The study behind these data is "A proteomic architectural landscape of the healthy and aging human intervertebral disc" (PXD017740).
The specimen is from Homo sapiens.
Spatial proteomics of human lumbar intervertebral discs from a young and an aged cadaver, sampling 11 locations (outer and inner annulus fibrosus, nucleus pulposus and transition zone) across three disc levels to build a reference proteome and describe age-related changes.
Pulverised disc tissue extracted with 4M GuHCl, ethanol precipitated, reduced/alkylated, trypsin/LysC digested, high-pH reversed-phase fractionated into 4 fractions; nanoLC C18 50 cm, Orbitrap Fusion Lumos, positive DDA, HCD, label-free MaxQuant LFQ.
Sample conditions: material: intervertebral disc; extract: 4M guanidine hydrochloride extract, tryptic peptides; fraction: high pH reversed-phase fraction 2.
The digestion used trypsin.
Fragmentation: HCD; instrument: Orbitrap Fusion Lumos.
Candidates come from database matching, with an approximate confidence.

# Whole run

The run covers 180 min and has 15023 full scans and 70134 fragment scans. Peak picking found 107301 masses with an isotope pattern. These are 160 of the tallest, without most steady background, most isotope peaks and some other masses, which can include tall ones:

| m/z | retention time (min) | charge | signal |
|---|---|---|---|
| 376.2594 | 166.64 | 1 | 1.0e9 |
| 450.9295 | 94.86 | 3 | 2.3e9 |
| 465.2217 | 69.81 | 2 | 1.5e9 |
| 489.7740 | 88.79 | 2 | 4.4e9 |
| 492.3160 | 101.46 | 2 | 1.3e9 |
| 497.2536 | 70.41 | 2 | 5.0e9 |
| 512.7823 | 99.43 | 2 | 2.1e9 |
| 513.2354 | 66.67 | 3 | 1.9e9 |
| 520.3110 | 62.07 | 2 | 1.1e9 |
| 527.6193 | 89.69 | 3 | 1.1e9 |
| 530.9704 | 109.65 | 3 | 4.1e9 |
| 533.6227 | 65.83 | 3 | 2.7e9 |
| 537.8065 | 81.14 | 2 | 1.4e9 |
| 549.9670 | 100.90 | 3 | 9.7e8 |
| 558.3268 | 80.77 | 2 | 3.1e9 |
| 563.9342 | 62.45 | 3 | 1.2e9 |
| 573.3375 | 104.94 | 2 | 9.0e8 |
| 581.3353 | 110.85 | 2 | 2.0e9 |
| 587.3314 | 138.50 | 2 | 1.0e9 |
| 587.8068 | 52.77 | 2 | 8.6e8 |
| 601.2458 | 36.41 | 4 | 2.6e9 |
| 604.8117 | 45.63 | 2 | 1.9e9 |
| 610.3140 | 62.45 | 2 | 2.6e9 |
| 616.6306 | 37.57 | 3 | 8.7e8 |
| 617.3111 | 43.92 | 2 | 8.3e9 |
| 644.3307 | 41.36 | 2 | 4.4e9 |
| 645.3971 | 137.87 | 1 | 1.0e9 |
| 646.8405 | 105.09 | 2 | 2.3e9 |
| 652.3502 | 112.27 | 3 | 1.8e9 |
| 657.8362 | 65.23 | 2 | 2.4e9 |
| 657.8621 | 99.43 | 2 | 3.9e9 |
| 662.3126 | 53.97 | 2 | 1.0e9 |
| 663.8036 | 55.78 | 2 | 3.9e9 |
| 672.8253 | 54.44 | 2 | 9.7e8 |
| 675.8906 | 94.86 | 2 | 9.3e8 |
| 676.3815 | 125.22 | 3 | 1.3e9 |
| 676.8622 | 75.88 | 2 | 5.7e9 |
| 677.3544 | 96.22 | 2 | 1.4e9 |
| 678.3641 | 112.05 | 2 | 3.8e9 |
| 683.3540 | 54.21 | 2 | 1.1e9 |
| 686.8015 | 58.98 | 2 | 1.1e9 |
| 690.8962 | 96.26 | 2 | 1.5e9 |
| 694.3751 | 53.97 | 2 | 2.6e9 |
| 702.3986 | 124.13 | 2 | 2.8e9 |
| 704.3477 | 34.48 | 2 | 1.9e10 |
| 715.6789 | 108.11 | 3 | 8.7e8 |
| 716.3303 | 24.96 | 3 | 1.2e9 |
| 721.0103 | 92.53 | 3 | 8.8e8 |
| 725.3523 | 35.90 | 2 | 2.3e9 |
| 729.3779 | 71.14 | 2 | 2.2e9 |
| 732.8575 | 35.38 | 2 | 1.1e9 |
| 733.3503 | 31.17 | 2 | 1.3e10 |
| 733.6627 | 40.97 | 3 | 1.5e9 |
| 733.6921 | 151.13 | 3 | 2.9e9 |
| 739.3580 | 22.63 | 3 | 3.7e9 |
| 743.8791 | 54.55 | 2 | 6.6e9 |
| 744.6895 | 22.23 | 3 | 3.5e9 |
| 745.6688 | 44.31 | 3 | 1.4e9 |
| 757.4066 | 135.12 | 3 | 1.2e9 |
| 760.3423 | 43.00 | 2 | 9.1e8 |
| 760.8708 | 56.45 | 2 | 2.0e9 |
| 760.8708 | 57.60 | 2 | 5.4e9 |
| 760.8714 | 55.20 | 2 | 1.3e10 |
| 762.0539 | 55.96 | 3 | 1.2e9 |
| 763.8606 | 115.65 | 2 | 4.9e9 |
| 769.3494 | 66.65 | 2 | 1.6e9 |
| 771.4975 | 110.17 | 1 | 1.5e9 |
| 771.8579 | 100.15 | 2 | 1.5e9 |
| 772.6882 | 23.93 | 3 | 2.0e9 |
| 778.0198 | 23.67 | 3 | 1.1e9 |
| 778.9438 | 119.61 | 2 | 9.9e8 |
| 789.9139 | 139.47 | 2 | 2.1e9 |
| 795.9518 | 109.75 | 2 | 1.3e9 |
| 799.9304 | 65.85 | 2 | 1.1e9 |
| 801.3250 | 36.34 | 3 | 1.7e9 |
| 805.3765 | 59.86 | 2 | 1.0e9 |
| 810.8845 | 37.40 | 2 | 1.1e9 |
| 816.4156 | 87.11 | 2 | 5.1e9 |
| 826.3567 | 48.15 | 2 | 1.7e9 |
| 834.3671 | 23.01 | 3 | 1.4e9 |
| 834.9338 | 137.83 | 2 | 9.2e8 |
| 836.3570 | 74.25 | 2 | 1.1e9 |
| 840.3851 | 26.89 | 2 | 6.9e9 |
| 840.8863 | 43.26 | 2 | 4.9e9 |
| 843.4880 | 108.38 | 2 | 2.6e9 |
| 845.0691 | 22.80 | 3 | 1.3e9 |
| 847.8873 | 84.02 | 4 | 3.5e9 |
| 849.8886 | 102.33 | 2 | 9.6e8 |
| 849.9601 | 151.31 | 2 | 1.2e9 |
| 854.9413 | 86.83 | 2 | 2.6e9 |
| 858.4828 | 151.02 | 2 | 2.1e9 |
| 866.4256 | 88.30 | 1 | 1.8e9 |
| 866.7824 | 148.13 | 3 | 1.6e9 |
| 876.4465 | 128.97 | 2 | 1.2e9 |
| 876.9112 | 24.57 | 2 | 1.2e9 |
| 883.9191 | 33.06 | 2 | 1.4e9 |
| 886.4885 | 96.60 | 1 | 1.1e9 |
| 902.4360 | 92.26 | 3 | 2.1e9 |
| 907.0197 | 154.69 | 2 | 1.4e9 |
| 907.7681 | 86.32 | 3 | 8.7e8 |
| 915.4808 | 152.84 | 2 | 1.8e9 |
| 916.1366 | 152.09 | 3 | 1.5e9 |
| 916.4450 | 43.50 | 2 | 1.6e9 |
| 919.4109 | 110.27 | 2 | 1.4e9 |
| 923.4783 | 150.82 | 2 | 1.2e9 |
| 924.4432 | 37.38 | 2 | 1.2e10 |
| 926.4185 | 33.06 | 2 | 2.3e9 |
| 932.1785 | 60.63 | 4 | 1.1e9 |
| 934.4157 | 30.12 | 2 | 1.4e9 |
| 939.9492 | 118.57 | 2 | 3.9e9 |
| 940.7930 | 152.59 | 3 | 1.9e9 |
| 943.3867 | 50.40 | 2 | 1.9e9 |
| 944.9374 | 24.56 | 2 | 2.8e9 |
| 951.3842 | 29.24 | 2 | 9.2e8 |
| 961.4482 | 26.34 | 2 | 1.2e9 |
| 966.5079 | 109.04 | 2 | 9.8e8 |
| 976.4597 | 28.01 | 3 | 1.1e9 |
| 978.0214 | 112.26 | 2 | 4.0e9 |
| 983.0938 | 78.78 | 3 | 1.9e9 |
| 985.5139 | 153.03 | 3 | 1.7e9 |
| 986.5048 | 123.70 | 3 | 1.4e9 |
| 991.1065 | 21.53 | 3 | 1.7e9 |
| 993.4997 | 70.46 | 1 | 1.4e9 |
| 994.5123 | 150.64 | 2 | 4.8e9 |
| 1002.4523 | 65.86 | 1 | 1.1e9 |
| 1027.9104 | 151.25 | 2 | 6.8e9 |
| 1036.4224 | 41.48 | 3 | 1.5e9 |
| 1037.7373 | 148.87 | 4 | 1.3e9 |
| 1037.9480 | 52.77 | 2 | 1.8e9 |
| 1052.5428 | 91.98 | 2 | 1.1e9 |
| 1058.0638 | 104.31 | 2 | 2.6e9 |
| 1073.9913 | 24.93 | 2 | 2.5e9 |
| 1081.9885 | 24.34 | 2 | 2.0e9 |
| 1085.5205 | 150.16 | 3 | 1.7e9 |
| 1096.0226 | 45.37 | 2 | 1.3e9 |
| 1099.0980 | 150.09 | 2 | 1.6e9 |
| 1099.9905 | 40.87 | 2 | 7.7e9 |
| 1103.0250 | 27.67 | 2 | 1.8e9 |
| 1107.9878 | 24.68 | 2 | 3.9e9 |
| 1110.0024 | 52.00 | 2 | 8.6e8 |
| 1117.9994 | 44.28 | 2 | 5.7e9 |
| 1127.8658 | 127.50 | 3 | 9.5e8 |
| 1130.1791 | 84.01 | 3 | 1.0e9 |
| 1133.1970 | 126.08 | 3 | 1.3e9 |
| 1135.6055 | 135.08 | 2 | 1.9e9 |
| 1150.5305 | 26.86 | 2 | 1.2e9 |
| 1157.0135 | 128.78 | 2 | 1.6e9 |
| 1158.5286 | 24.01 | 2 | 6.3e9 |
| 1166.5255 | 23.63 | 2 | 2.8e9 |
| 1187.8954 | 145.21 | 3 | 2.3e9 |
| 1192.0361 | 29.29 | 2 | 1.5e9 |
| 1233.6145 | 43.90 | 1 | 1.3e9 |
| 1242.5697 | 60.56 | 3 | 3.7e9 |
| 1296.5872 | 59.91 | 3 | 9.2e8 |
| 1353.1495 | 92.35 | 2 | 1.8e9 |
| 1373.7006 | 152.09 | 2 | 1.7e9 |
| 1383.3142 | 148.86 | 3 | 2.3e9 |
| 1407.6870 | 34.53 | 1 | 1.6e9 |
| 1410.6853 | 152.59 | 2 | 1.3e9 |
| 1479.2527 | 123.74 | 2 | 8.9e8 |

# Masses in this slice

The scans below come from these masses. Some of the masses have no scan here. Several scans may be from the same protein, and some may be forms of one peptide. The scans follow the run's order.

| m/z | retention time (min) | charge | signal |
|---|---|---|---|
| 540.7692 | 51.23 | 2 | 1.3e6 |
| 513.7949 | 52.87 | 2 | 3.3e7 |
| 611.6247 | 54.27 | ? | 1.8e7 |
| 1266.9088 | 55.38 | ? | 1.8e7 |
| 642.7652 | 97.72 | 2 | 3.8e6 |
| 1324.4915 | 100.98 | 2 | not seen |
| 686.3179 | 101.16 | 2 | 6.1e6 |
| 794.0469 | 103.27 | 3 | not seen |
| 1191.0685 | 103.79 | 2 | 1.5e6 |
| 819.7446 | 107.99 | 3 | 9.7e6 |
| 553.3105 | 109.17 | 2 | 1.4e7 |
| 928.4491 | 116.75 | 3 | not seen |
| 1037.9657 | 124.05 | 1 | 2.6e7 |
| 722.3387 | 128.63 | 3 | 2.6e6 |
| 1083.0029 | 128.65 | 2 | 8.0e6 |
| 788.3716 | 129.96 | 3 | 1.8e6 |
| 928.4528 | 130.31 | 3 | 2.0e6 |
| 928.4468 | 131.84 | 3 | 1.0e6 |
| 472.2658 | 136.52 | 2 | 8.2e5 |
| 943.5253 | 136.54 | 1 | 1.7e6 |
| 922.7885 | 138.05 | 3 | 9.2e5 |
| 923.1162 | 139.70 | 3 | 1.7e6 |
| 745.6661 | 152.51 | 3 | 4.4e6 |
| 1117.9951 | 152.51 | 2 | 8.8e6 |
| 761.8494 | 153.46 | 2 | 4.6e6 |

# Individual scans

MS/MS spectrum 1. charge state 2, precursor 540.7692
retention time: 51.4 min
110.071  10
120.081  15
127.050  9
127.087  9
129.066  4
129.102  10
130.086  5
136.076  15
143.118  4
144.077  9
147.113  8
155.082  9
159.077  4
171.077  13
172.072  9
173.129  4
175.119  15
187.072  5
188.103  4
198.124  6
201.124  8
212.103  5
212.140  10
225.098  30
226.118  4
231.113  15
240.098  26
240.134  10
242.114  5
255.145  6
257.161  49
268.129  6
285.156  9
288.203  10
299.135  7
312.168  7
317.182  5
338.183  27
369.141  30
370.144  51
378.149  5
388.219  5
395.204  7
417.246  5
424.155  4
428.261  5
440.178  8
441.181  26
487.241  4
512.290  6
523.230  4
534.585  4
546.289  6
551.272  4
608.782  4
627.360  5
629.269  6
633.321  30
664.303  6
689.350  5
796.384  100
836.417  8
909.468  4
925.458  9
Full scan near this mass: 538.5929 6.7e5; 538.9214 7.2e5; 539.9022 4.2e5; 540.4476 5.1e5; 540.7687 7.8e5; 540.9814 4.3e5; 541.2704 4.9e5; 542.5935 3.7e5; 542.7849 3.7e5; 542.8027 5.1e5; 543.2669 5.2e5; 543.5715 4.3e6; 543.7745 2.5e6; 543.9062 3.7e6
Best match: [Carbamidomethyl]-NIYSEELR, high, 90%
Source protein: Prelamin-A/C (LMNA, P02545)
Explained peaks: 175.12 -> y1, 288.20 -> y2, 417.25 -> y3, 546.29 -> y4, 633.32 -> y5, 796.38 -> y6, 909.47 -> y7, 172.07 -> b1, 285.16 -> b2, 268.13 -> b2-NH3, 144.08 -> a1, 257.16 -> a2, 136.08 -> imm. Y

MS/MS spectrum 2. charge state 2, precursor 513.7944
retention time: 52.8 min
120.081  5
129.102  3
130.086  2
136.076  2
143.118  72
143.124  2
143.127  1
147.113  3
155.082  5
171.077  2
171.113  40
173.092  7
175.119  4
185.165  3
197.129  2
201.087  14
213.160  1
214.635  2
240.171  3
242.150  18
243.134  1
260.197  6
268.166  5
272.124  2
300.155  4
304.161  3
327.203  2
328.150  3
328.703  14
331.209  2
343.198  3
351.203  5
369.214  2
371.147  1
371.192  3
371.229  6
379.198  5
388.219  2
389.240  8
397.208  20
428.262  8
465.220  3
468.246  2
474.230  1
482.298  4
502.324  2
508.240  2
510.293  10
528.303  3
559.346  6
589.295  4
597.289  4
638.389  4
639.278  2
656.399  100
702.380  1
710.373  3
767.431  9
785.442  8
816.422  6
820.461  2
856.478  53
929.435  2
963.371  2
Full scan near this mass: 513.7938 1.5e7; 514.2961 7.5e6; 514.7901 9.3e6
Best match: AVAQ[Deamidated]PGLQ[Deamidated]LK, very high, 99%
Source protein: Thrombospondin-3 (THBS3, P49746)
Explained peaks: 147.11 -> y1, 260.20 -> y2, 389.24 -> y3, 502.32 -> y4, 559.35 -> y5, 656.40 -> y6, 328.70 -> y6 2+, 785.44 -> y7, 856.48 -> y8, 171.11 -> b2, 242.15 -> b3, 371.19 -> b4, 468.25 -> b5, 129.10 -> y1-H2O, 130.09 -> y1-NH3, 371.23 -> y3-H2O, 508.24 -> b6-NH3, 143.12 -> a2, 343.20 -> a4, 155.08 -> internal PG, 173.09 -> internal AQ[Deamidated]-CO, 201.09 -> internal AQ[Deamidated], 243.13 -> internal LQ[Deamidated], 268.17 -> internal PGL, 300.16 -> internal VAQ[Deamidated], 397.21 -> internal VAQ[Deamidated]P, 510.29 -> internal PGLQ[Deamidated]L

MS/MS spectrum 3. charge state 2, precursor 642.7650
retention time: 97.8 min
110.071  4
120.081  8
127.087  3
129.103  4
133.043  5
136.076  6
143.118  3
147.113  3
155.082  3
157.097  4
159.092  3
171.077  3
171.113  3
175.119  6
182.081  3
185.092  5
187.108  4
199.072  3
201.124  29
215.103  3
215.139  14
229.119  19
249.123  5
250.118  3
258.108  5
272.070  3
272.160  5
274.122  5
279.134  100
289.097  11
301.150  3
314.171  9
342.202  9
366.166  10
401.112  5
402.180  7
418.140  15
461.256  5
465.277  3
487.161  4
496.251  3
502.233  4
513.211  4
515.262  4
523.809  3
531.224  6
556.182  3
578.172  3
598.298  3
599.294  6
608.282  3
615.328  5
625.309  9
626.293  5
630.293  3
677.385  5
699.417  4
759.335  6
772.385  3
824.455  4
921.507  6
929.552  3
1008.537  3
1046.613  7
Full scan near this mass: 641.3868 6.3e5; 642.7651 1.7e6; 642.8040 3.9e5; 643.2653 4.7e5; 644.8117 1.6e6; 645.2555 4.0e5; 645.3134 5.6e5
Best match: DILC[Carbamidomethyl]QEC[Carbamidomethyl]SPY, very high, 99%
Source protein: HHIP-like protein 2 (HHIPL2, Q6UWX4) (or a close relative)
Explained peaks: 182.08 -> y1, 279.13 -> y2, 366.17 -> y3, 229.12 -> b2, 342.20 -> b3, 502.23 -> b4, 630.29 -> b5, 759.34 -> b6, 201.12 -> a2, 157.10 -> internal SP-CO, 185.09 -> internal SP, 258.11 -> internal QE, 274.12 -> internal LC[Carbamidomethyl], 289.10 -> internal C[Carbamidomethyl]Q, 402.18 -> internal LC[Carbamidomethyl]Q, 418.14 -> internal C[Carbamidomethyl]QE, 515.26 -> internal ILC[Carbamidomethyl]Q, 531.22 -> internal LC[Carbamidomethyl]QE, 578.17 -> internal C[Carbamidomethyl]QEC[Carbamidomethyl], 133.04 -> imm. C(cam), 136.08 -> imm. Y

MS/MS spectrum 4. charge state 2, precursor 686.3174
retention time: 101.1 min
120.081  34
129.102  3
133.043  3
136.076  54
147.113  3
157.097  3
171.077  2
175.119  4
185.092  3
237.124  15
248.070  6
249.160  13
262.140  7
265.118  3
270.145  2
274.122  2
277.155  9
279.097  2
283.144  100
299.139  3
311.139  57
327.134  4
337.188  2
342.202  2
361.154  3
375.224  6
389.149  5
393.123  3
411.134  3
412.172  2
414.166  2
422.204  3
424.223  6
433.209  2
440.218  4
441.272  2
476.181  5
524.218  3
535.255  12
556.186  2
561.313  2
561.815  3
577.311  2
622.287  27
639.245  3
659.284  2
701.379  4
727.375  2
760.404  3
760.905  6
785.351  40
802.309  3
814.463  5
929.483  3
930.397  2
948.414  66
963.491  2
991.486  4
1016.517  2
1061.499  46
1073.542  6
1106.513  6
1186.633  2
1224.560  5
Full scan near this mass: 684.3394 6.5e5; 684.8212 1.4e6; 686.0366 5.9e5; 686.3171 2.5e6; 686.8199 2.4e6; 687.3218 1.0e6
Best match: FYIYYSC[Carbamidomethyl]LDK, very high, 99%
Source protein: HHIP-like protein 2 (HHIPL2, Q6UWX4)
Explained peaks: 147.11 -> y1, 262.14 -> y2, 375.22 -> y3, 535.26 -> y4, 622.29 -> y5, 785.35 -> y6, 948.41 -> y7, 1061.50 -> y8, 1224.56 -> y9, 311.14 -> b2, 424.22 -> b3, 129.10 -> y1-H2O, 930.40 -> y7-H2O, 283.14 -> a2, 248.07 -> internal SC[Carbamidomethyl], 249.16 -> internal YI-CO, 274.12 -> internal C[Carbamidomethyl]L, 277.16 -> internal YI, 299.14 -> internal YY-CO, 327.13 -> internal YY, 361.15 -> internal SC[Carbamidomethyl]L, 389.15 -> internal C[Carbamidomethyl]LD, 393.12 -> internal YSC[Carbamidomethyl]-H2O, 411.13 -> internal YSC[Carbamidomethyl], 414.17 -> internal YYS, 440.22 -> internal YIY, 476.18 -> internal SC[Carbamidomethyl]LD, 524.22 -> internal YSC[Carbamidomethyl]L, 120.08 -> imm. F, 133.04 -> imm. C(cam), 136.08 -> imm. Y

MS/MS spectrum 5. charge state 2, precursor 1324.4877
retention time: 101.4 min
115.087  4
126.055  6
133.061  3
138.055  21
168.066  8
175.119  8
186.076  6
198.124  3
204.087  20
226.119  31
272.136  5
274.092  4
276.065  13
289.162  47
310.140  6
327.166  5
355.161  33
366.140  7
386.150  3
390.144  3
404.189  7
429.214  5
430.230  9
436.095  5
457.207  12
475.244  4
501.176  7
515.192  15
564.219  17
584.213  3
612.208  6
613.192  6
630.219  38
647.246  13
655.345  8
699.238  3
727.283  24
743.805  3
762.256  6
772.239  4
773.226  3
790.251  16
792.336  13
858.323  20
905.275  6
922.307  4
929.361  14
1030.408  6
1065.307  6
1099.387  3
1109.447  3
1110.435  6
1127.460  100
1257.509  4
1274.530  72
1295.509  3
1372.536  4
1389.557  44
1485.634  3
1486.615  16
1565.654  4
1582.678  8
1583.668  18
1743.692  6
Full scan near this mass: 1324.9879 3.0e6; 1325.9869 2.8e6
Best match: unidentified

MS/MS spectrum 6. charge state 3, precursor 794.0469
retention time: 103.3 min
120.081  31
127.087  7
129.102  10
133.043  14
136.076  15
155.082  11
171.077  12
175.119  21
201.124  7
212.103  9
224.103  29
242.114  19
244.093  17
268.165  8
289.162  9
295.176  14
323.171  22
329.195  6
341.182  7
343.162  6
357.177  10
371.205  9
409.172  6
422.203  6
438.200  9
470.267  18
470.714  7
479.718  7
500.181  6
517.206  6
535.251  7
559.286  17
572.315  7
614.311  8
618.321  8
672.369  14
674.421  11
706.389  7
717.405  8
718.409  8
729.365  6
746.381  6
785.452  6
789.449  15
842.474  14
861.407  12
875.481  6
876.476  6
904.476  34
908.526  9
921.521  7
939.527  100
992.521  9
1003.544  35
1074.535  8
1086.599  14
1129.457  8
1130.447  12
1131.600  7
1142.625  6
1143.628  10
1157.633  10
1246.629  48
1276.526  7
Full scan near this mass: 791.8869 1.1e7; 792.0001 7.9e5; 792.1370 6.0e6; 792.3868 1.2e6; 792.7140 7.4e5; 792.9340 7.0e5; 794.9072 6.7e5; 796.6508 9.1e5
Best match: QDLC[Carbamidomethyl]LGSTTSC[Carbamidomethyl]AFPGLISTHSK, very high, 99%
Source protein: HHIP-like protein 2 (HHIPL2, Q6UWX4)
Explained peaks: 371.21 -> y3, 559.29 -> y5, 672.37 -> y6, 785.45 -> y7, 842.47 -> y8, 939.53 -> y9, 470.27 -> y9 2+, 1086.60 -> y10, 1157.63 -> y11, 244.09 -> b2, 357.18 -> b3, 517.21 -> b4, 129.10 -> y1-H2O, 921.52 -> y9-H2O, 500.18 -> b4-NH3, 1276.53 -> b12-H2O, 268.17 -> internal PGL, 120.08 -> imm. F, 133.04 -> imm. C(cam)

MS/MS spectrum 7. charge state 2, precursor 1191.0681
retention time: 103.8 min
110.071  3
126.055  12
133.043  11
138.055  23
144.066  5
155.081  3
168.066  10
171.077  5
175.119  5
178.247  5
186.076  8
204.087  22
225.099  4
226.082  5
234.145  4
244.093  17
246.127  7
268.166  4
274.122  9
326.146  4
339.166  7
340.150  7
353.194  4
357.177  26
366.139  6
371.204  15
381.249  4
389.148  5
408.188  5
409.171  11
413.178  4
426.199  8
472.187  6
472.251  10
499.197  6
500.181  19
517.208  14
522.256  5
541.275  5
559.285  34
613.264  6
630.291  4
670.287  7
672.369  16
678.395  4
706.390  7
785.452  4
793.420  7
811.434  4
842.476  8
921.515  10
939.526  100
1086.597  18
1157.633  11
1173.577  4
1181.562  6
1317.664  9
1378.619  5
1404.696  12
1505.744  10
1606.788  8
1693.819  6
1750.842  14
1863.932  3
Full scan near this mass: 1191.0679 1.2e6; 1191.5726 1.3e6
Best match: QDLC[Carbamidomethyl]LGSTTSC[Carbamidomethyl]AFPGLISTHSK as its M+1 isotope, very high, 99%
Source protein: HHIP-like protein 2 (HHIPL2, Q6UWX4)
Explained peaks: 234.15 -> y2, 371.20 -> y3, 472.25 -> y4, 559.29 -> y5, 672.37 -> y6, 785.45 -> y7, 842.48 -> y8, 939.53 -> y9, 1086.60 -> y10, 1157.63 -> y11, 1317.66 -> y12, 1404.70 -> y13, 1505.74 -> y14, 1606.79 -> y15, 1693.82 -> y16, 1750.84 -> y17, 1863.93 -> y18, 244.09 -> b2, 357.18 -> b3, 517.21 -> b4, 630.29 -> b5, 353.19 -> y3-H2O, 541.28 -> y5-H2O, 921.52 -> y9-H2O, 226.08 -> b2-H2O, 339.17 -> b3-H2O, 340.15 -> b3-NH3, 499.20 -> b4-H2O, 500.18 -> b4-NH3, 613.26 -> b5-NH3, 670.29 -> b6-NH3, 1181.56 -> precursor-H2O 2+, 155.08 -> internal PG, 225.10 -> internal HS, 246.13 -> internal LC[Carbamidomethyl]-CO, 268.17 -> internal PGL, 274.12 -> internal LC[Carbamidomethyl], 326.15 -> internal STH, 381.25 -> internal PGLI, 389.15 -> internal DLC[Carbamidomethyl], 413.18 -> internal STHS, 110.07 -> imm. H, 133.04 -> imm. C(cam)

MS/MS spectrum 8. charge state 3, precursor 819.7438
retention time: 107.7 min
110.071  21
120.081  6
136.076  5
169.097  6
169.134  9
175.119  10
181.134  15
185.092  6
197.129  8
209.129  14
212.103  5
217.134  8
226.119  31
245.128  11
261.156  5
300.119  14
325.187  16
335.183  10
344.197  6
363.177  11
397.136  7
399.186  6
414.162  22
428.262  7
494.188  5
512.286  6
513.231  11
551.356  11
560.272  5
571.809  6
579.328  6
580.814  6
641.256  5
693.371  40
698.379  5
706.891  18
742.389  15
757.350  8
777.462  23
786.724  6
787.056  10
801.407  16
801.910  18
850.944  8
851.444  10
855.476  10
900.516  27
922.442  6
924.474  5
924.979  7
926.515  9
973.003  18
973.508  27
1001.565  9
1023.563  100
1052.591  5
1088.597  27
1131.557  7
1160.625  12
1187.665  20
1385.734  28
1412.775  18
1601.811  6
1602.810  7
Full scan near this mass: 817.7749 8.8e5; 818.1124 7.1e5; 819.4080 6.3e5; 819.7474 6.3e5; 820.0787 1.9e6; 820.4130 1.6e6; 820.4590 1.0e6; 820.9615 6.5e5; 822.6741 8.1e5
Best match: VPSDNPFVSEPGAHPAIYAYGIR, very high, 99%
Source protein: HHIP-like protein 2 (HHIPL2, Q6UWX4)
Explained peaks: 175.12 -> y1, 579.33 -> y5, 742.39 -> y6, 855.48 -> y7, 926.52 -> y8, 1023.56 -> y9, 512.29 -> y9 2+, 1160.63 -> y10, 580.81 -> y10 2+, 1385.73 -> y13, 693.37 -> y13 2+, 1601.81 -> y15, 801.41 -> y15 2+, 850.94 -> y16 2+, 924.47 -> y17 2+, 973.00 -> y18 2+, 786.72 -> y22 3+, 197.13 -> b2, 399.19 -> b4, 513.23 -> b5, 757.35 -> b7, 169.13 -> a2, 169.10 -> internal PA, 185.09 -> internal PS, 212.10 -> internal NP, 217.13 -> internal PF-CO, 226.12 -> internal PGA, 245.13 -> internal PF, 300.12 -> internal PSD, 344.20 -> internal PFV, 363.18 -> internal PGAH, 414.16 -> internal PSDN, 560.27 -> internal PFVSE, 110.07 -> imm. H, 120.08 -> imm. F, 136.08 -> imm. Y, 787.06 -> y22 3+ iso1, 801.91 -> y15 2+ iso1, 851.44 -> y16 2+ iso1, 924.98 -> y17 2+ iso1, 973.51 -> y18 2+ iso1, 1602.81 -> y15 iso1

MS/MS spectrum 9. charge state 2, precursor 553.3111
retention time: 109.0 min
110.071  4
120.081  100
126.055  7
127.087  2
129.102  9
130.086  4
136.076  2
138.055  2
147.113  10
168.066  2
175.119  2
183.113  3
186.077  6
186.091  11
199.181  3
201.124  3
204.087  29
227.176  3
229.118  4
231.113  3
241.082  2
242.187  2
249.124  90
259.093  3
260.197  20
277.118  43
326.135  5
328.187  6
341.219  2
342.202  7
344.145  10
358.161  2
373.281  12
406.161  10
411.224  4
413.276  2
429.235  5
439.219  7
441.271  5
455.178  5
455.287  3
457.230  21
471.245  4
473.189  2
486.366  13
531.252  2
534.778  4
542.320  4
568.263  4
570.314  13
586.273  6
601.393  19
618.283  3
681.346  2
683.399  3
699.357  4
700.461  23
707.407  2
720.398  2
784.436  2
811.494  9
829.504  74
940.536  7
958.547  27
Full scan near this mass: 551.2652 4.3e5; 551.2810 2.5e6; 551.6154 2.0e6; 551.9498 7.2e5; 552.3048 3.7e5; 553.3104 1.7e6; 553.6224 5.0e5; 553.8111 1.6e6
Best match: FEEVDLILK, very high, 99%
Source protein: HHIP-like protein 2 (HHIPL2, Q6UWX4)
Explained peaks: 147.11 -> y1, 260.20 -> y2, 373.28 -> y3, 486.37 -> y4, 601.39 -> y5, 700.46 -> y6, 829.50 -> y7, 958.55 -> y8, 277.12 -> b2, 406.16 -> b3, 129.10 -> y1-H2O, 130.09 -> y1-NH3, 242.19 -> y2-H2O, 811.49 -> y7-H2O, 940.54 -> y8-H2O, 249.12 -> a2, 199.18 -> internal LI-CO, 201.12 -> internal EV-CO, 227.18 -> internal LI, 229.12 -> internal EV, 241.08 -> internal EE-H2O, 259.09 -> internal EE, 326.14 -> internal EVD-H2O, 328.19 -> internal VDL, 342.20 -> internal DLI, 344.15 -> internal EVD, 358.16 -> internal EEV, 441.27 -> internal VDLI, 455.29 -> internal DLIL, 457.23 -> internal EVDL, 473.19 -> internal EEVD, 120.08 -> imm. F

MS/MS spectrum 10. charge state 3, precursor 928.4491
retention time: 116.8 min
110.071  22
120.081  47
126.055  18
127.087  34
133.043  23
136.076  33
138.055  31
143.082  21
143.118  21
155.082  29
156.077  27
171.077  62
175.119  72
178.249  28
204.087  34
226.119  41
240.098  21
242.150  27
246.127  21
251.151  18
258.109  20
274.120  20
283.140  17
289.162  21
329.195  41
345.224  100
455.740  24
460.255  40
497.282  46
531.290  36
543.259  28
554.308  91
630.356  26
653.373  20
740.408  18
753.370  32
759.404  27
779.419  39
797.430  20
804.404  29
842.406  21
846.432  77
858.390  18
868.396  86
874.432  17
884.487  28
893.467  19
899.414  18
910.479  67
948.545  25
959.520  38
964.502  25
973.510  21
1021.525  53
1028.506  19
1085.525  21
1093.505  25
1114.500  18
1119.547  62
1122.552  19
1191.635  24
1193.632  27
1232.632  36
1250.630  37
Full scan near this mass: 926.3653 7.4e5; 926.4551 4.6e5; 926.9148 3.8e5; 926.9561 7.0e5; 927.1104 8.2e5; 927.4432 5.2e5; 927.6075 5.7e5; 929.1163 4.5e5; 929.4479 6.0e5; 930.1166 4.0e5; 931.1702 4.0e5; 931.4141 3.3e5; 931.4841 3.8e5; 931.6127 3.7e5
Best match: HLGM[Oxidation]VAQDPQGC[Carbamidomethyl]LQLC[Carbamidomethyl]LSEVAN[Deamidated]GLR, very high, 98%
Source protein: HHIP-like protein 2 (HHIPL2, Q6UWX4)
Explained peaks: 175.12 -> y1, 345.22 -> y3, 460.26 -> y4, 531.29 -> y5, 630.36 -> y6, 759.40 -> y7, 846.43 -> y8, 959.52 -> y9, 1119.55 -> y10, 1232.63 -> y11, 251.15 -> b2, 753.37 -> b7, 868.40 -> b8, 1093.51 -> b10, 804.40 -> b8-CH4SO, 283.14 -> internal PQG, 110.07 -> imm. H, 133.04 -> imm. C(cam)

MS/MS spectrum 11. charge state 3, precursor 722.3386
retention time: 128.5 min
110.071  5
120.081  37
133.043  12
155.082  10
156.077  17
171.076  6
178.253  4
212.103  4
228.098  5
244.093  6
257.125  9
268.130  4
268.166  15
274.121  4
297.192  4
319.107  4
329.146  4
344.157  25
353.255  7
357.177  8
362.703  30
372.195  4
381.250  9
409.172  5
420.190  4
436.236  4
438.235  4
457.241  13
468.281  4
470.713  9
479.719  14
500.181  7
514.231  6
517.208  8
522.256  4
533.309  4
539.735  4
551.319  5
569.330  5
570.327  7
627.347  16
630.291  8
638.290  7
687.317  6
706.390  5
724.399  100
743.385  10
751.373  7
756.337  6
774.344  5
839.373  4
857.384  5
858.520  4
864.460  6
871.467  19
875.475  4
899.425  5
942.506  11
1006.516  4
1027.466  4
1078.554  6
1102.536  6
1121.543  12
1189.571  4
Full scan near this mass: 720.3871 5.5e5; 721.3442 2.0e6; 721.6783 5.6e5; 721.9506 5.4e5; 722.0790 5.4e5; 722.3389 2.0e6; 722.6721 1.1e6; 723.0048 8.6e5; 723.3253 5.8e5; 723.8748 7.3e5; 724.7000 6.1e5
Compared with scan 6, the neutral mass is about 215.12 Da lighter. The peaks in common include scan 6's b2, b3 and b4. Shifted by that mass: scan 6's y3 to 156.08 (y1 here), y5 to 344.16 (y3 here), y6 to 457.24 (y4 here), y7 to 570.33 (y5 here), y8 to 627.35 (y6 here).
Best match: QDLC[Carbamidomethyl]LGSTTSC[Carbamidomethyl]AFPGLISTH, very high, 99%
Source protein: HHIP-like protein 2 (HHIPL2, Q6UWX4)
Explained peaks: 156.08 -> y1, 257.13 -> y2, 344.16 -> y3, 457.24 -> y4, 570.33 -> y5, 627.35 -> y6, 724.40 -> y7, 362.70 -> y7 2+, 871.47 -> y8, 436.24 -> y8 2+, 942.51 -> y9, 1102.54 -> y10, 1189.57 -> y11, 244.09 -> b2, 357.18 -> b3, 517.21 -> b4, 630.29 -> b5, 687.32 -> b6, 774.34 -> b7, 706.39 -> y7-H2O, 500.18 -> b4-NH3, 756.34 -> b7-H2O, 857.38 -> b8-H2O, 155.08 -> internal PG, 268.17 -> internal PGL, 274.12 -> internal LC[Carbamidomethyl], 319.11 -> internal SC[Carbamidomethyl]A, 381.25 -> internal PGLI, 468.28 -> internal PGLIS, 569.33 -> internal PGLIST, 110.07 -> imm. H, 120.08 -> imm. F, 133.04 -> imm. C(cam)

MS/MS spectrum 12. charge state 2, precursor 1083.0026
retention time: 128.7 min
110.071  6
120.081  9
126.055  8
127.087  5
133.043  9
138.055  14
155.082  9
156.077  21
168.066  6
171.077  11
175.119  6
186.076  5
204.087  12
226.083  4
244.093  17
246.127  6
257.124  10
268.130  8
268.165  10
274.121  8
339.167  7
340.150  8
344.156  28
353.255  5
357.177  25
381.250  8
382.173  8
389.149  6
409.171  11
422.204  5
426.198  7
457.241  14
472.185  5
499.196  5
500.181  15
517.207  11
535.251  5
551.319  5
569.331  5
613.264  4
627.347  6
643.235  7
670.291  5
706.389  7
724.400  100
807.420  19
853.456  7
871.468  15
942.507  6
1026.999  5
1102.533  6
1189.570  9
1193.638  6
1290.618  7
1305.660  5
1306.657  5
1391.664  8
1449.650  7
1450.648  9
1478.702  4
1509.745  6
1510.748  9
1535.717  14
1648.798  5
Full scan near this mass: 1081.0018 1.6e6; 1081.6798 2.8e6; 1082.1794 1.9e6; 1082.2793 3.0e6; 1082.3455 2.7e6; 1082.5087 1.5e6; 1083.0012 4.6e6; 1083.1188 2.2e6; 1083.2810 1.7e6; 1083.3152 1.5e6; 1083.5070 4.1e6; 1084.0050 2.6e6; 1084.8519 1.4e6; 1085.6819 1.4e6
The same neutral mass as scan 11, in a different charge state and at about the same time. Recurring here: that scan's y3, y4, y6, y7, y8, y9, y10 and y11.
Best match: QDLC[Carbamidomethyl]LGSTTSC[Carbamidomethyl]AFPGLISTH, very high, 99%
Source protein: HHIP-like protein 2 (HHIPL2, Q6UWX4)
Explained peaks: 156.08 -> y1, 257.12 -> y2, 344.16 -> y3, 457.24 -> y4, 627.35 -> y6, 724.40 -> y7, 871.47 -> y8, 942.51 -> y9, 1102.53 -> y10, 1189.57 -> y11, 1290.62 -> y12, 1391.66 -> y13, 1478.70 -> y14, 1535.72 -> y15, 1648.80 -> y16, 244.09 -> b2, 357.18 -> b3, 517.21 -> b4, 706.39 -> y7-H2O, 853.46 -> y8-H2O, 226.08 -> b2-H2O, 339.17 -> b3-H2O, 340.15 -> b3-NH3, 499.20 -> b4-H2O, 500.18 -> b4-NH3, 613.26 -> b5-NH3, 670.29 -> b6-NH3, 127.09 -> internal PG-CO, 155.08 -> internal PG, 246.13 -> internal LC[Carbamidomethyl]-CO, 268.17 -> internal PGL, 274.12 -> internal LC[Carbamidomethyl], 381.25 -> internal PGLI, 389.15 -> internal DLC[Carbamidomethyl], 569.33 -> internal PGLIST, 110.07 -> imm. H, 120.08 -> imm. F, 133.04 -> imm. C(cam)

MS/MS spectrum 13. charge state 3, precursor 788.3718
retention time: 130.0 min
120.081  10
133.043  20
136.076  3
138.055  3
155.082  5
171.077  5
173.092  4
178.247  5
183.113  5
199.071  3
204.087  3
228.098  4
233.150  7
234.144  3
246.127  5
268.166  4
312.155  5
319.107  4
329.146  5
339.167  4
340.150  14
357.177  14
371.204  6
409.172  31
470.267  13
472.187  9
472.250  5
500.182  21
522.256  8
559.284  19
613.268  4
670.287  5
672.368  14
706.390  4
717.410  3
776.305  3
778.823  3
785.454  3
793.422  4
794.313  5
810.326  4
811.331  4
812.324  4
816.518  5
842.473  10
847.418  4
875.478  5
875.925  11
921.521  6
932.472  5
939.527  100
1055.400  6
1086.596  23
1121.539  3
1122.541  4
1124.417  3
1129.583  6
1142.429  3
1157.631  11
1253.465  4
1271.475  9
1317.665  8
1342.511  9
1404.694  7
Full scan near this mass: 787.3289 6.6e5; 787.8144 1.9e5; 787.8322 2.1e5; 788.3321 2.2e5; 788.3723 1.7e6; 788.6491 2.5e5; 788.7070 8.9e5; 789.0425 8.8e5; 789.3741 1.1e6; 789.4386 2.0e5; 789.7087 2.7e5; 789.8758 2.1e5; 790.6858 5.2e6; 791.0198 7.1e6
Against scan 6, this peptide measures about 17.03 Da lighter. Shared peaks include scan 6's y5, y6, y7, y8, y9, y9 2+, y10 and y11. Moved by the same mass: scan 6's b3 to 340.15, b4 to 500.18.
Best match: [Gln->pyro-Glu]-QDLC[Carbamidomethyl]LGSTTSC[Carbamidomethyl]AFPGLISTHSK, very high, 99%
Source protein: HHIP-like protein 2 (HHIPL2, Q6UWX4)
Explained peaks: 234.14 -> y2, 371.20 -> y3, 472.25 -> y4, 559.28 -> y5, 672.37 -> y6, 785.45 -> y7, 842.47 -> y8, 939.53 -> y9, 470.27 -> y9 2+, 1086.60 -> y10, 1157.63 -> y11, 1317.67 -> y12, 1404.69 -> y13, 847.42 -> y16 2+, 875.93 -> y17 2+, 932.47 -> y18 2+, 340.15 -> b3, 500.18 -> b4, 613.27 -> b5, 670.29 -> b6, 921.52 -> y9-H2O, 199.07 -> a2, 312.16 -> a3, 472.19 -> a4, 155.08 -> internal PG, 268.17 -> internal PGL, 319.11 -> internal SC[Carbamidomethyl]A, 120.08 -> imm. F, 133.04 -> imm. C(cam)

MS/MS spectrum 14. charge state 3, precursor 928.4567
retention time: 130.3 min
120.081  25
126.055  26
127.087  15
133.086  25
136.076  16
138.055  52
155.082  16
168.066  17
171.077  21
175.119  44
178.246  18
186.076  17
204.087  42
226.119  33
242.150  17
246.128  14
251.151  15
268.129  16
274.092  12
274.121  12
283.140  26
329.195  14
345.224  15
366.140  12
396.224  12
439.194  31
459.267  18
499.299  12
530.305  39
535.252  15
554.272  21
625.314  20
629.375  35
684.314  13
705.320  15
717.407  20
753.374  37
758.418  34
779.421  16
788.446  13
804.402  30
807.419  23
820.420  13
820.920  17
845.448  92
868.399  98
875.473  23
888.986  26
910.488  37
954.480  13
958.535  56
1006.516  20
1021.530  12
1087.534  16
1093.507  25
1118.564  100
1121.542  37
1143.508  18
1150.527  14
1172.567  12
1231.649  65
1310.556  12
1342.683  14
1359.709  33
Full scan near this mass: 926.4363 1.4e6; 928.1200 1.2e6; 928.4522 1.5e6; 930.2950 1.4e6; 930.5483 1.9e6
Best match: HLGM[Oxidation]VAQDPQGC[Carbamidomethyl]LQLC[Carbamidomethyl]LSEVANGLR as its M+1 isotope, very high, 99%
Source protein: HHIP-like protein 2 (HHIPL2, Q6UWX4)
Explained peaks: 175.12 -> y1, 345.22 -> y3, 459.27 -> y4, 530.31 -> y5, 629.38 -> y6, 758.42 -> y7, 845.45 -> y8, 958.54 -> y9, 1118.56 -> y10, 1231.65 -> y11, 1359.71 -> y12, 251.15 -> b2, 554.27 -> b5, 625.31 -> b6, 753.37 -> b7, 868.40 -> b8, 1093.51 -> b10, 1150.53 -> b11, 1310.56 -> b12, 1342.68 -> y12-NH3, 804.40 -> b8-CH4SO, 226.12 -> internal PQ, 242.15 -> internal LQ, 246.13 -> internal C[Carbamidomethyl]L-CO, 274.12 -> internal C[Carbamidomethyl]L, 283.14 -> internal PQG, 684.31 -> internal PQGC[Carbamidomethyl]LQ

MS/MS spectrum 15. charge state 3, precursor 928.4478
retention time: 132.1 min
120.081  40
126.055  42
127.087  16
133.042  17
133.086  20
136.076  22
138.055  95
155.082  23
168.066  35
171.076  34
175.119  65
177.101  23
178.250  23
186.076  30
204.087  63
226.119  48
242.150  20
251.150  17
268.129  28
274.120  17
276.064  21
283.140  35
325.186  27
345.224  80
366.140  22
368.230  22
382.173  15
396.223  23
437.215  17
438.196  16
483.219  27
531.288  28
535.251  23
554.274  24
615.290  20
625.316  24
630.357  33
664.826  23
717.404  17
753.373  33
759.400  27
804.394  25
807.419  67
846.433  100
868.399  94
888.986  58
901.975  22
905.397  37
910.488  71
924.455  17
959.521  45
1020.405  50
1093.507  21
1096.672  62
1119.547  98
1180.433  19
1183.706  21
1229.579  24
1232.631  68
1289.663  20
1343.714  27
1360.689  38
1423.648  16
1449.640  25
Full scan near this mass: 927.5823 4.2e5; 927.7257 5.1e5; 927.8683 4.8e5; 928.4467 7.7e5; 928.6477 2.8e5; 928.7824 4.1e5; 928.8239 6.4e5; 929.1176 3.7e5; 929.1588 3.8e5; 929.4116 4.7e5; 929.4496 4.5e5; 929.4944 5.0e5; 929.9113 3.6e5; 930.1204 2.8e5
Same precursor as scan 10, but 15 min later. Shared peaks include scan 10's y3, y5, y6, y7, y8, y9, y10 and y11.
Best match: HLGM[Oxidation]VAQDPQGC[Carbamidomethyl]LQLC[Carbamidomethyl]LSEVAN[Deamidated]GLR, very high, 98%
Source protein: HHIP-like protein 2 (HHIPL2, Q6UWX4)
Explained peaks: 175.12 -> y1, 345.22 -> y3, 531.29 -> y5, 630.36 -> y6, 759.40 -> y7, 846.43 -> y8, 959.52 -> y9, 1119.55 -> y10, 1232.63 -> y11, 1360.69 -> y12, 251.15 -> b2, 554.27 -> b5, 625.32 -> b6, 753.37 -> b7, 868.40 -> b8, 1093.51 -> b10, 1423.65 -> b13, 1229.58 -> y22-H2O 2+, 283.14 -> internal PQG, 133.04 -> imm. C(cam)

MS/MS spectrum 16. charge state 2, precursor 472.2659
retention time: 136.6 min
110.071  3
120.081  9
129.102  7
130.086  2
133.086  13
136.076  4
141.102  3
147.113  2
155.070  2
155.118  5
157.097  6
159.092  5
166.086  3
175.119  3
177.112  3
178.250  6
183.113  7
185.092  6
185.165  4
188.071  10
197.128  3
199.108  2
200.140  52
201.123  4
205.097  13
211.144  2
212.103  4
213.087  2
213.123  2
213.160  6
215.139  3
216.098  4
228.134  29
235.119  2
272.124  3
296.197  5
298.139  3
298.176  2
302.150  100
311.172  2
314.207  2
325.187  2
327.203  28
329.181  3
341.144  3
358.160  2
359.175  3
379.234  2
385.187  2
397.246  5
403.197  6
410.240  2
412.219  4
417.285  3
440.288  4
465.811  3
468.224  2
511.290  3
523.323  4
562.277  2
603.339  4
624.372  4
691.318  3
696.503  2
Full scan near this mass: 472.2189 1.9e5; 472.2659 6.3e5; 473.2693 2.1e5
Best match: NIVLTTPW, very high, 99%
Source protein: HHIP-like protein 2 (HHIPL2, Q6UWX4)
Explained peaks: 205.10 -> y1, 302.15 -> y2, 403.20 -> y3, 228.13 -> b2, 327.20 -> b3, 440.29 -> b4, 385.19 -> y3-H2O, 523.32 -> b5-H2O, 624.37 -> b6-H2O, 200.14 -> a2, 185.17 -> internal IV-CO, 197.13 -> internal LT-H2O, 199.11 -> internal TP, 213.16 -> internal IV, 215.14 -> internal LT, 296.20 -> internal VLT-H2O, 314.21 -> internal VLT, 159.09 -> imm. W

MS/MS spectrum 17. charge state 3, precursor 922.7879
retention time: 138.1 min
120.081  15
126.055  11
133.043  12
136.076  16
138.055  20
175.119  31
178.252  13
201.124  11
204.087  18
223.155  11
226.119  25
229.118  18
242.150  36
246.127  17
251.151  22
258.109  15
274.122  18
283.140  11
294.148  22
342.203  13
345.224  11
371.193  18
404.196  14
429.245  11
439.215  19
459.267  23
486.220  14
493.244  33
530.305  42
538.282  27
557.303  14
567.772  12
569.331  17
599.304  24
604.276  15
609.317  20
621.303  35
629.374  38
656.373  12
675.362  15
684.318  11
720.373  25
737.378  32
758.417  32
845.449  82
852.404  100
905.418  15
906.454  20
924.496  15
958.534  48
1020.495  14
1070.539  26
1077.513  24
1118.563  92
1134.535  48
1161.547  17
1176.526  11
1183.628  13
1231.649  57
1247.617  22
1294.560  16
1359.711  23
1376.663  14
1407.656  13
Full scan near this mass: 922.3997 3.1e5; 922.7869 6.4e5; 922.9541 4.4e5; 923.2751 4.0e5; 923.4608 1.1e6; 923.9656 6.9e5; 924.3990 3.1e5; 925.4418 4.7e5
Compared with scan 15, the neutral mass is about 16.98 Da lighter. Recurring here: scan 15's b2, y1 and y3.
Best match: HLGMVAQDPQGC[Carbamidomethyl]LQLC[Carbamidomethyl]LSEVANGLR, very high, 99%
Source protein: HHIP-like protein 2 (HHIPL2, Q6UWX4)
Explained peaks: 175.12 -> y1, 345.22 -> y3, 459.27 -> y4, 530.31 -> y5, 629.37 -> y6, 758.42 -> y7, 845.45 -> y8, 958.53 -> y9, 1118.56 -> y10, 1231.65 -> y11, 1359.71 -> y12, 251.15 -> b2, 439.22 -> b4, 538.28 -> b5, 609.32 -> b6, 737.38 -> b7, 852.40 -> b8, 1077.51 -> b10, 1134.54 -> b11, 567.77 -> b11 2+, 1294.56 -> b12, 1407.66 -> b13, 223.16 -> a2, 201.12 -> internal LS, 226.12 -> internal PQ, 229.12 -> internal EV, 242.15 -> internal LQ, 246.13 -> internal C[Carbamidomethyl]L-CO, 274.12 -> internal C[Carbamidomethyl]L, 283.14 -> internal PQG, 684.32 -> internal PQGC[Carbamidomethyl]LQ, 133.04 -> imm. C(cam)

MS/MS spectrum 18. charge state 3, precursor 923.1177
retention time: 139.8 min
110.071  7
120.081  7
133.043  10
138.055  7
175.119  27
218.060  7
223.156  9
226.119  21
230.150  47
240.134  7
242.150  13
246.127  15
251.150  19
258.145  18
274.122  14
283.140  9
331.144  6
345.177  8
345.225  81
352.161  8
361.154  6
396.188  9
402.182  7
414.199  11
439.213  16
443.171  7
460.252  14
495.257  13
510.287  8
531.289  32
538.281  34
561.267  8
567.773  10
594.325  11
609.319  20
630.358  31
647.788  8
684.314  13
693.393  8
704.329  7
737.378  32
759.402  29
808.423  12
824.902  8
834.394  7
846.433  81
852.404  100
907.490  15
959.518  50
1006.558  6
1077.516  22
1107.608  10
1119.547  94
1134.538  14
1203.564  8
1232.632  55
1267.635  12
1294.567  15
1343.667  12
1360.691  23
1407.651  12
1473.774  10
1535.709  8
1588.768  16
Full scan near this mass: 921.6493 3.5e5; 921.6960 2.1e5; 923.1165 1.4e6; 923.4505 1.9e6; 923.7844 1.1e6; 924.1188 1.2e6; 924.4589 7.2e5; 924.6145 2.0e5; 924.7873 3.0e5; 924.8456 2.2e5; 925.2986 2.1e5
Against scan 17, the neutral mass is about 0.99 Da heavier. Recurring here: scan 17's b8, b10, b11, b11 2+, b12, b13, y1 and y3. Moved by the same mass: that scan's y4 to 460.25, y5 to 531.29, y6 to 630.36, y7 to 759.40, y8 to 846.43.
Best match: HLGMVAQDPQGC[Carbamidomethyl]LQLC[Carbamidomethyl]LSEVAN[Deamidated]GLR, very high, 99%
Source protein: HHIP-like protein 2 (HHIPL2, Q6UWX4)
Explained peaks: 175.12 -> y1, 345.23 -> y3, 460.25 -> y4, 531.29 -> y5, 630.36 -> y6, 759.40 -> y7, 846.43 -> y8, 959.52 -> y9, 1119.55 -> y10, 1232.63 -> y11, 1360.69 -> y12, 1473.77 -> y13, 251.15 -> b2, 439.21 -> b4, 538.28 -> b5, 609.32 -> b6, 737.38 -> b7, 852.40 -> b8, 1077.52 -> b10, 1134.54 -> b11, 567.77 -> b11 2+, 1294.57 -> b12, 647.79 -> b12 2+, 1407.65 -> b13, 704.33 -> b13 2+, 1535.71 -> b14, 824.90 -> b15 2+, 1343.67 -> y12-NH3, 834.39 -> b8-H2O, 223.16 -> a2, 510.29 -> a5, 218.06 -> internal GC[Carbamidomethyl], 226.12 -> internal PQ, 242.15 -> internal LQ, 246.13 -> internal C[Carbamidomethyl]L-CO, 274.12 -> internal C[Carbamidomethyl]L, 283.14 -> internal PQG, 331.14 -> internal GC[Carbamidomethyl]L, 361.15 -> internal C[Carbamidomethyl]LS, 402.18 -> internal C[Carbamidomethyl]LQ, 414.20 -> internal VAQD, 443.17 -> internal PQGC[Carbamidomethyl], 684.31 -> internal PQGC[Carbamidomethyl]LQ, 110.07 -> imm. H, 133.04 -> imm. C(cam)

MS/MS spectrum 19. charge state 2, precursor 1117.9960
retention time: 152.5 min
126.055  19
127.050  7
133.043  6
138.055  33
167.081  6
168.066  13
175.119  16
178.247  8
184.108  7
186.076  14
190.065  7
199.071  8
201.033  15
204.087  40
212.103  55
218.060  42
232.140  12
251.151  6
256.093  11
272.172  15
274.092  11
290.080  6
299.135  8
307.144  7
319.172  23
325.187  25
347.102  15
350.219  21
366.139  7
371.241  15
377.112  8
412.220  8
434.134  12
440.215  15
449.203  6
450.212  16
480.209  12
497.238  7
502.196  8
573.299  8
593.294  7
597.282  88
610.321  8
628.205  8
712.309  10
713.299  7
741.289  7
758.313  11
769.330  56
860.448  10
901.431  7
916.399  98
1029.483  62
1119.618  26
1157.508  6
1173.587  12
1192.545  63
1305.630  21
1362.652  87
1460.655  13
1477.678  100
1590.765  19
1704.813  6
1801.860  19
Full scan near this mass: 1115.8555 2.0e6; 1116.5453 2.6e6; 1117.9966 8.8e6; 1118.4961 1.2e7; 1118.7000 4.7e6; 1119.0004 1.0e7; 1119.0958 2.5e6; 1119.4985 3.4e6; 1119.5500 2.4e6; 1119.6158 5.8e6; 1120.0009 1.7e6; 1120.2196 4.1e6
Best match: GC[Carbamidomethyl]ESPNLN[Deamidated]GLYIFGDFMSGR, very high, 99%
Source protein: HHIP-like protein 2 (HHIPL2, Q6UWX4)
Explained peaks: 175.12 -> y1, 232.14 -> y2, 319.17 -> y3, 450.21 -> y4, 597.28 -> y5, 712.31 -> y6, 769.33 -> y7, 916.40 -> y8, 1029.48 -> y9, 1192.55 -> y10, 1305.63 -> y11, 1362.65 -> y12, 1477.68 -> y13, 1590.77 -> y14, 1704.81 -> y15, 1801.86 -> y16, 901.43 -> y16 2+, 218.06 -> b2, 347.10 -> b3, 434.13 -> b4, 758.31 -> b7, 1460.66 -> y13-NH3, 628.21 -> b6-NH3, 741.29 -> b7-NH3, 190.07 -> a2, 184.11 -> internal PN-CO, 212.10 -> internal PN, 290.08 -> internal C[Carbamidomethyl]E, 299.14 -> internal SPN, 325.19 -> internal PNL, 377.11 -> internal C[Carbamidomethyl]ES, 412.22 -> internal SPNL, 440.22 -> internal PNLN[Deamidated], 449.20 -> internal N[Deamidated]GLY, 497.24 -> internal PNLN[Deamidated]G, 610.32 -> internal PNLN[Deamidated]GL, 133.04 -> imm. C(cam)

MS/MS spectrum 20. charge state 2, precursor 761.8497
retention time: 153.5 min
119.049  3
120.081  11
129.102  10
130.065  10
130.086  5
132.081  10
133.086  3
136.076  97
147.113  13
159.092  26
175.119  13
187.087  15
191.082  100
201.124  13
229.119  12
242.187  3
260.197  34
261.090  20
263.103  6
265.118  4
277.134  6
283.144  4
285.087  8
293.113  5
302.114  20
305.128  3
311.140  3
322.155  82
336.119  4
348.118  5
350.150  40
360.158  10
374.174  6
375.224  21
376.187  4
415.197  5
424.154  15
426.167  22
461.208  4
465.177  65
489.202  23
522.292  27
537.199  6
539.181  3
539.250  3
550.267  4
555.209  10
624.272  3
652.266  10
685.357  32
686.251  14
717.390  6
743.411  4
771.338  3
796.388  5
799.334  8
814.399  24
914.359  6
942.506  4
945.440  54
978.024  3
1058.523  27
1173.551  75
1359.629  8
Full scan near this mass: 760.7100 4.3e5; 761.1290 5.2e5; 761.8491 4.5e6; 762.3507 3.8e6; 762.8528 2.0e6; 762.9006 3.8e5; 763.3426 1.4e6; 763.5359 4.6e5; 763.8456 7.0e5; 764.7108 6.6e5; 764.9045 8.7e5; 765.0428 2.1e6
Best match: YWDIMEYFDLK, very high, 99%
Source protein: HHIP-like protein 2 (HHIPL2, Q6UWX4)
Explained peaks: 147.11 -> y1, 260.20 -> y2, 375.22 -> y3, 522.29 -> y4, 685.36 -> y5, 814.40 -> y6, 945.44 -> y7, 1058.52 -> y8, 1173.55 -> y9, 1359.63 -> y10, 350.15 -> b2, 465.18 -> b3, 129.10 -> y1-H2O, 130.09 -> y1-NH3, 242.19 -> y2-H2O, 796.39 -> y6-H2O, 322.16 -> a2, 201.12 -> internal DI-CO, 229.12 -> internal DI, 261.09 -> internal ME, 263.10 -> internal FD, 265.12 -> internal EY-CO, 283.14 -> internal YF-CO, 293.11 -> internal EY, 302.11 -> internal WD, 311.14 -> internal YF, 360.16 -> internal DIM, 374.17 -> internal IME, 376.19 -> internal FDL, 415.20 -> internal WDI, 424.15 -> internal MEY, 426.17 -> internal YFD, 489.20 -> internal DIME, 539.25 -> internal YFDL, 555.21 -> internal EYFD, 120.08 -> imm. F, 136.08 -> imm. Y, 159.09 -> imm. W

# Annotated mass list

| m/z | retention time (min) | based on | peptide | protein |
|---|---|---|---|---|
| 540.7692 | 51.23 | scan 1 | [Carbamidomethyl]-NIYSEELR | LMNA |
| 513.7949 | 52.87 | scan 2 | AVAQ[Deamidated]PGLQ[Deamidated]LK | THBS3 |
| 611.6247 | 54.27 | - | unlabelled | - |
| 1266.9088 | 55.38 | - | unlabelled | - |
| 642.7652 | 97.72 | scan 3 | DILC[Carbamidomethyl]QEC[Carbamidomethyl]SPY | HHIPL2 (or a close relative) |
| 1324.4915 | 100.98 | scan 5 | unlabelled | - |
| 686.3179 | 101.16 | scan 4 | FYIYYSC[Carbamidomethyl]LDK | HHIPL2 |
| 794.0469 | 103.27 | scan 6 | QDLC[Carbamidomethyl]LGSTTSC[Carbamidomethyl]AFPGLISTHSK | HHIPL2 |
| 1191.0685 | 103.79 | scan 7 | QDLC[Carbamidomethyl]LGSTTSC[Carbamidomethyl]AFPGLISTHSK as its M+1 isotope | HHIPL2 |
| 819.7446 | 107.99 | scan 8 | VPSDNPFVSEPGAHPAIYAYGIR | HHIPL2 |
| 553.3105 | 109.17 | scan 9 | FEEVDLILK | HHIPL2 |
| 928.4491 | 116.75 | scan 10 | HLGM[Oxidation]VAQDPQGC[Carbamidomethyl]LQLC[Carbamidomethyl]LSEVAN[Deamidated]GLR | HHIPL2 |
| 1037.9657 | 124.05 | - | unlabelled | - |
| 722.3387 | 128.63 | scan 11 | QDLC[Carbamidomethyl]LGSTTSC[Carbamidomethyl]AFPGLISTH | HHIPL2 |
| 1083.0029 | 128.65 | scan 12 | QDLC[Carbamidomethyl]LGSTTSC[Carbamidomethyl]AFPGLISTH | HHIPL2 |
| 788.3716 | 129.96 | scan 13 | [Gln->pyro-Glu]-QDLC[Carbamidomethyl]LGSTTSC[Carbamidomethyl]AFPGLISTHSK | HHIPL2 |
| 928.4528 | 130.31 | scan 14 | HLGM[Oxidation]VAQDPQGC[Carbamidomethyl]LQLC[Carbamidomethyl]LSEVANGLR as its M+1 isotope | HHIPL2 |
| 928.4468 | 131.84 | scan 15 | HLGM[Oxidation]VAQDPQGC[Carbamidomethyl]LQLC[Carbamidomethyl]LSEVAN[Deamidated]GLR | HHIPL2 |
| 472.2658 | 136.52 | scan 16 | NIVLTTPW | HHIPL2 |
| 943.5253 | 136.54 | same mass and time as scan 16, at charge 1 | NIVLTTPW | HHIPL2 |
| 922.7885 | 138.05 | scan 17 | HLGMVAQDPQGC[Carbamidomethyl]LQLC[Carbamidomethyl]LSEVANGLR | HHIPL2 |
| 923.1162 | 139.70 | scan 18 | HLGMVAQDPQGC[Carbamidomethyl]LQLC[Carbamidomethyl]LSEVAN[Deamidated]GLR | HHIPL2 |
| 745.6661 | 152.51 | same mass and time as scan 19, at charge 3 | GC[Carbamidomethyl]ESPNLN[Deamidated]GLYIFGDFMSGR | HHIPL2 |
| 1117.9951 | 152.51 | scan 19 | GC[Carbamidomethyl]ESPNLN[Deamidated]GLYIFGDFMSGR | HHIPL2 |
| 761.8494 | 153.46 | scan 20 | YWDIMEYFDLK | HHIPL2 |

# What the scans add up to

- Scans 3, 4, 6, 7, 8, 9, 10, 11, 12, 13, 14, 15, 16, 17, 18, 19 and 20: 10 peptides of HHIP-like protein 2 (HHIPL2, Q6UWX4). These scans cover residues 82-92, 103-112, 193-217, 260-267, 289-298, 397-419, 450-458, 508-527 and 543-564 of its 724 residues. 1 of the peptides could also come from a close relative.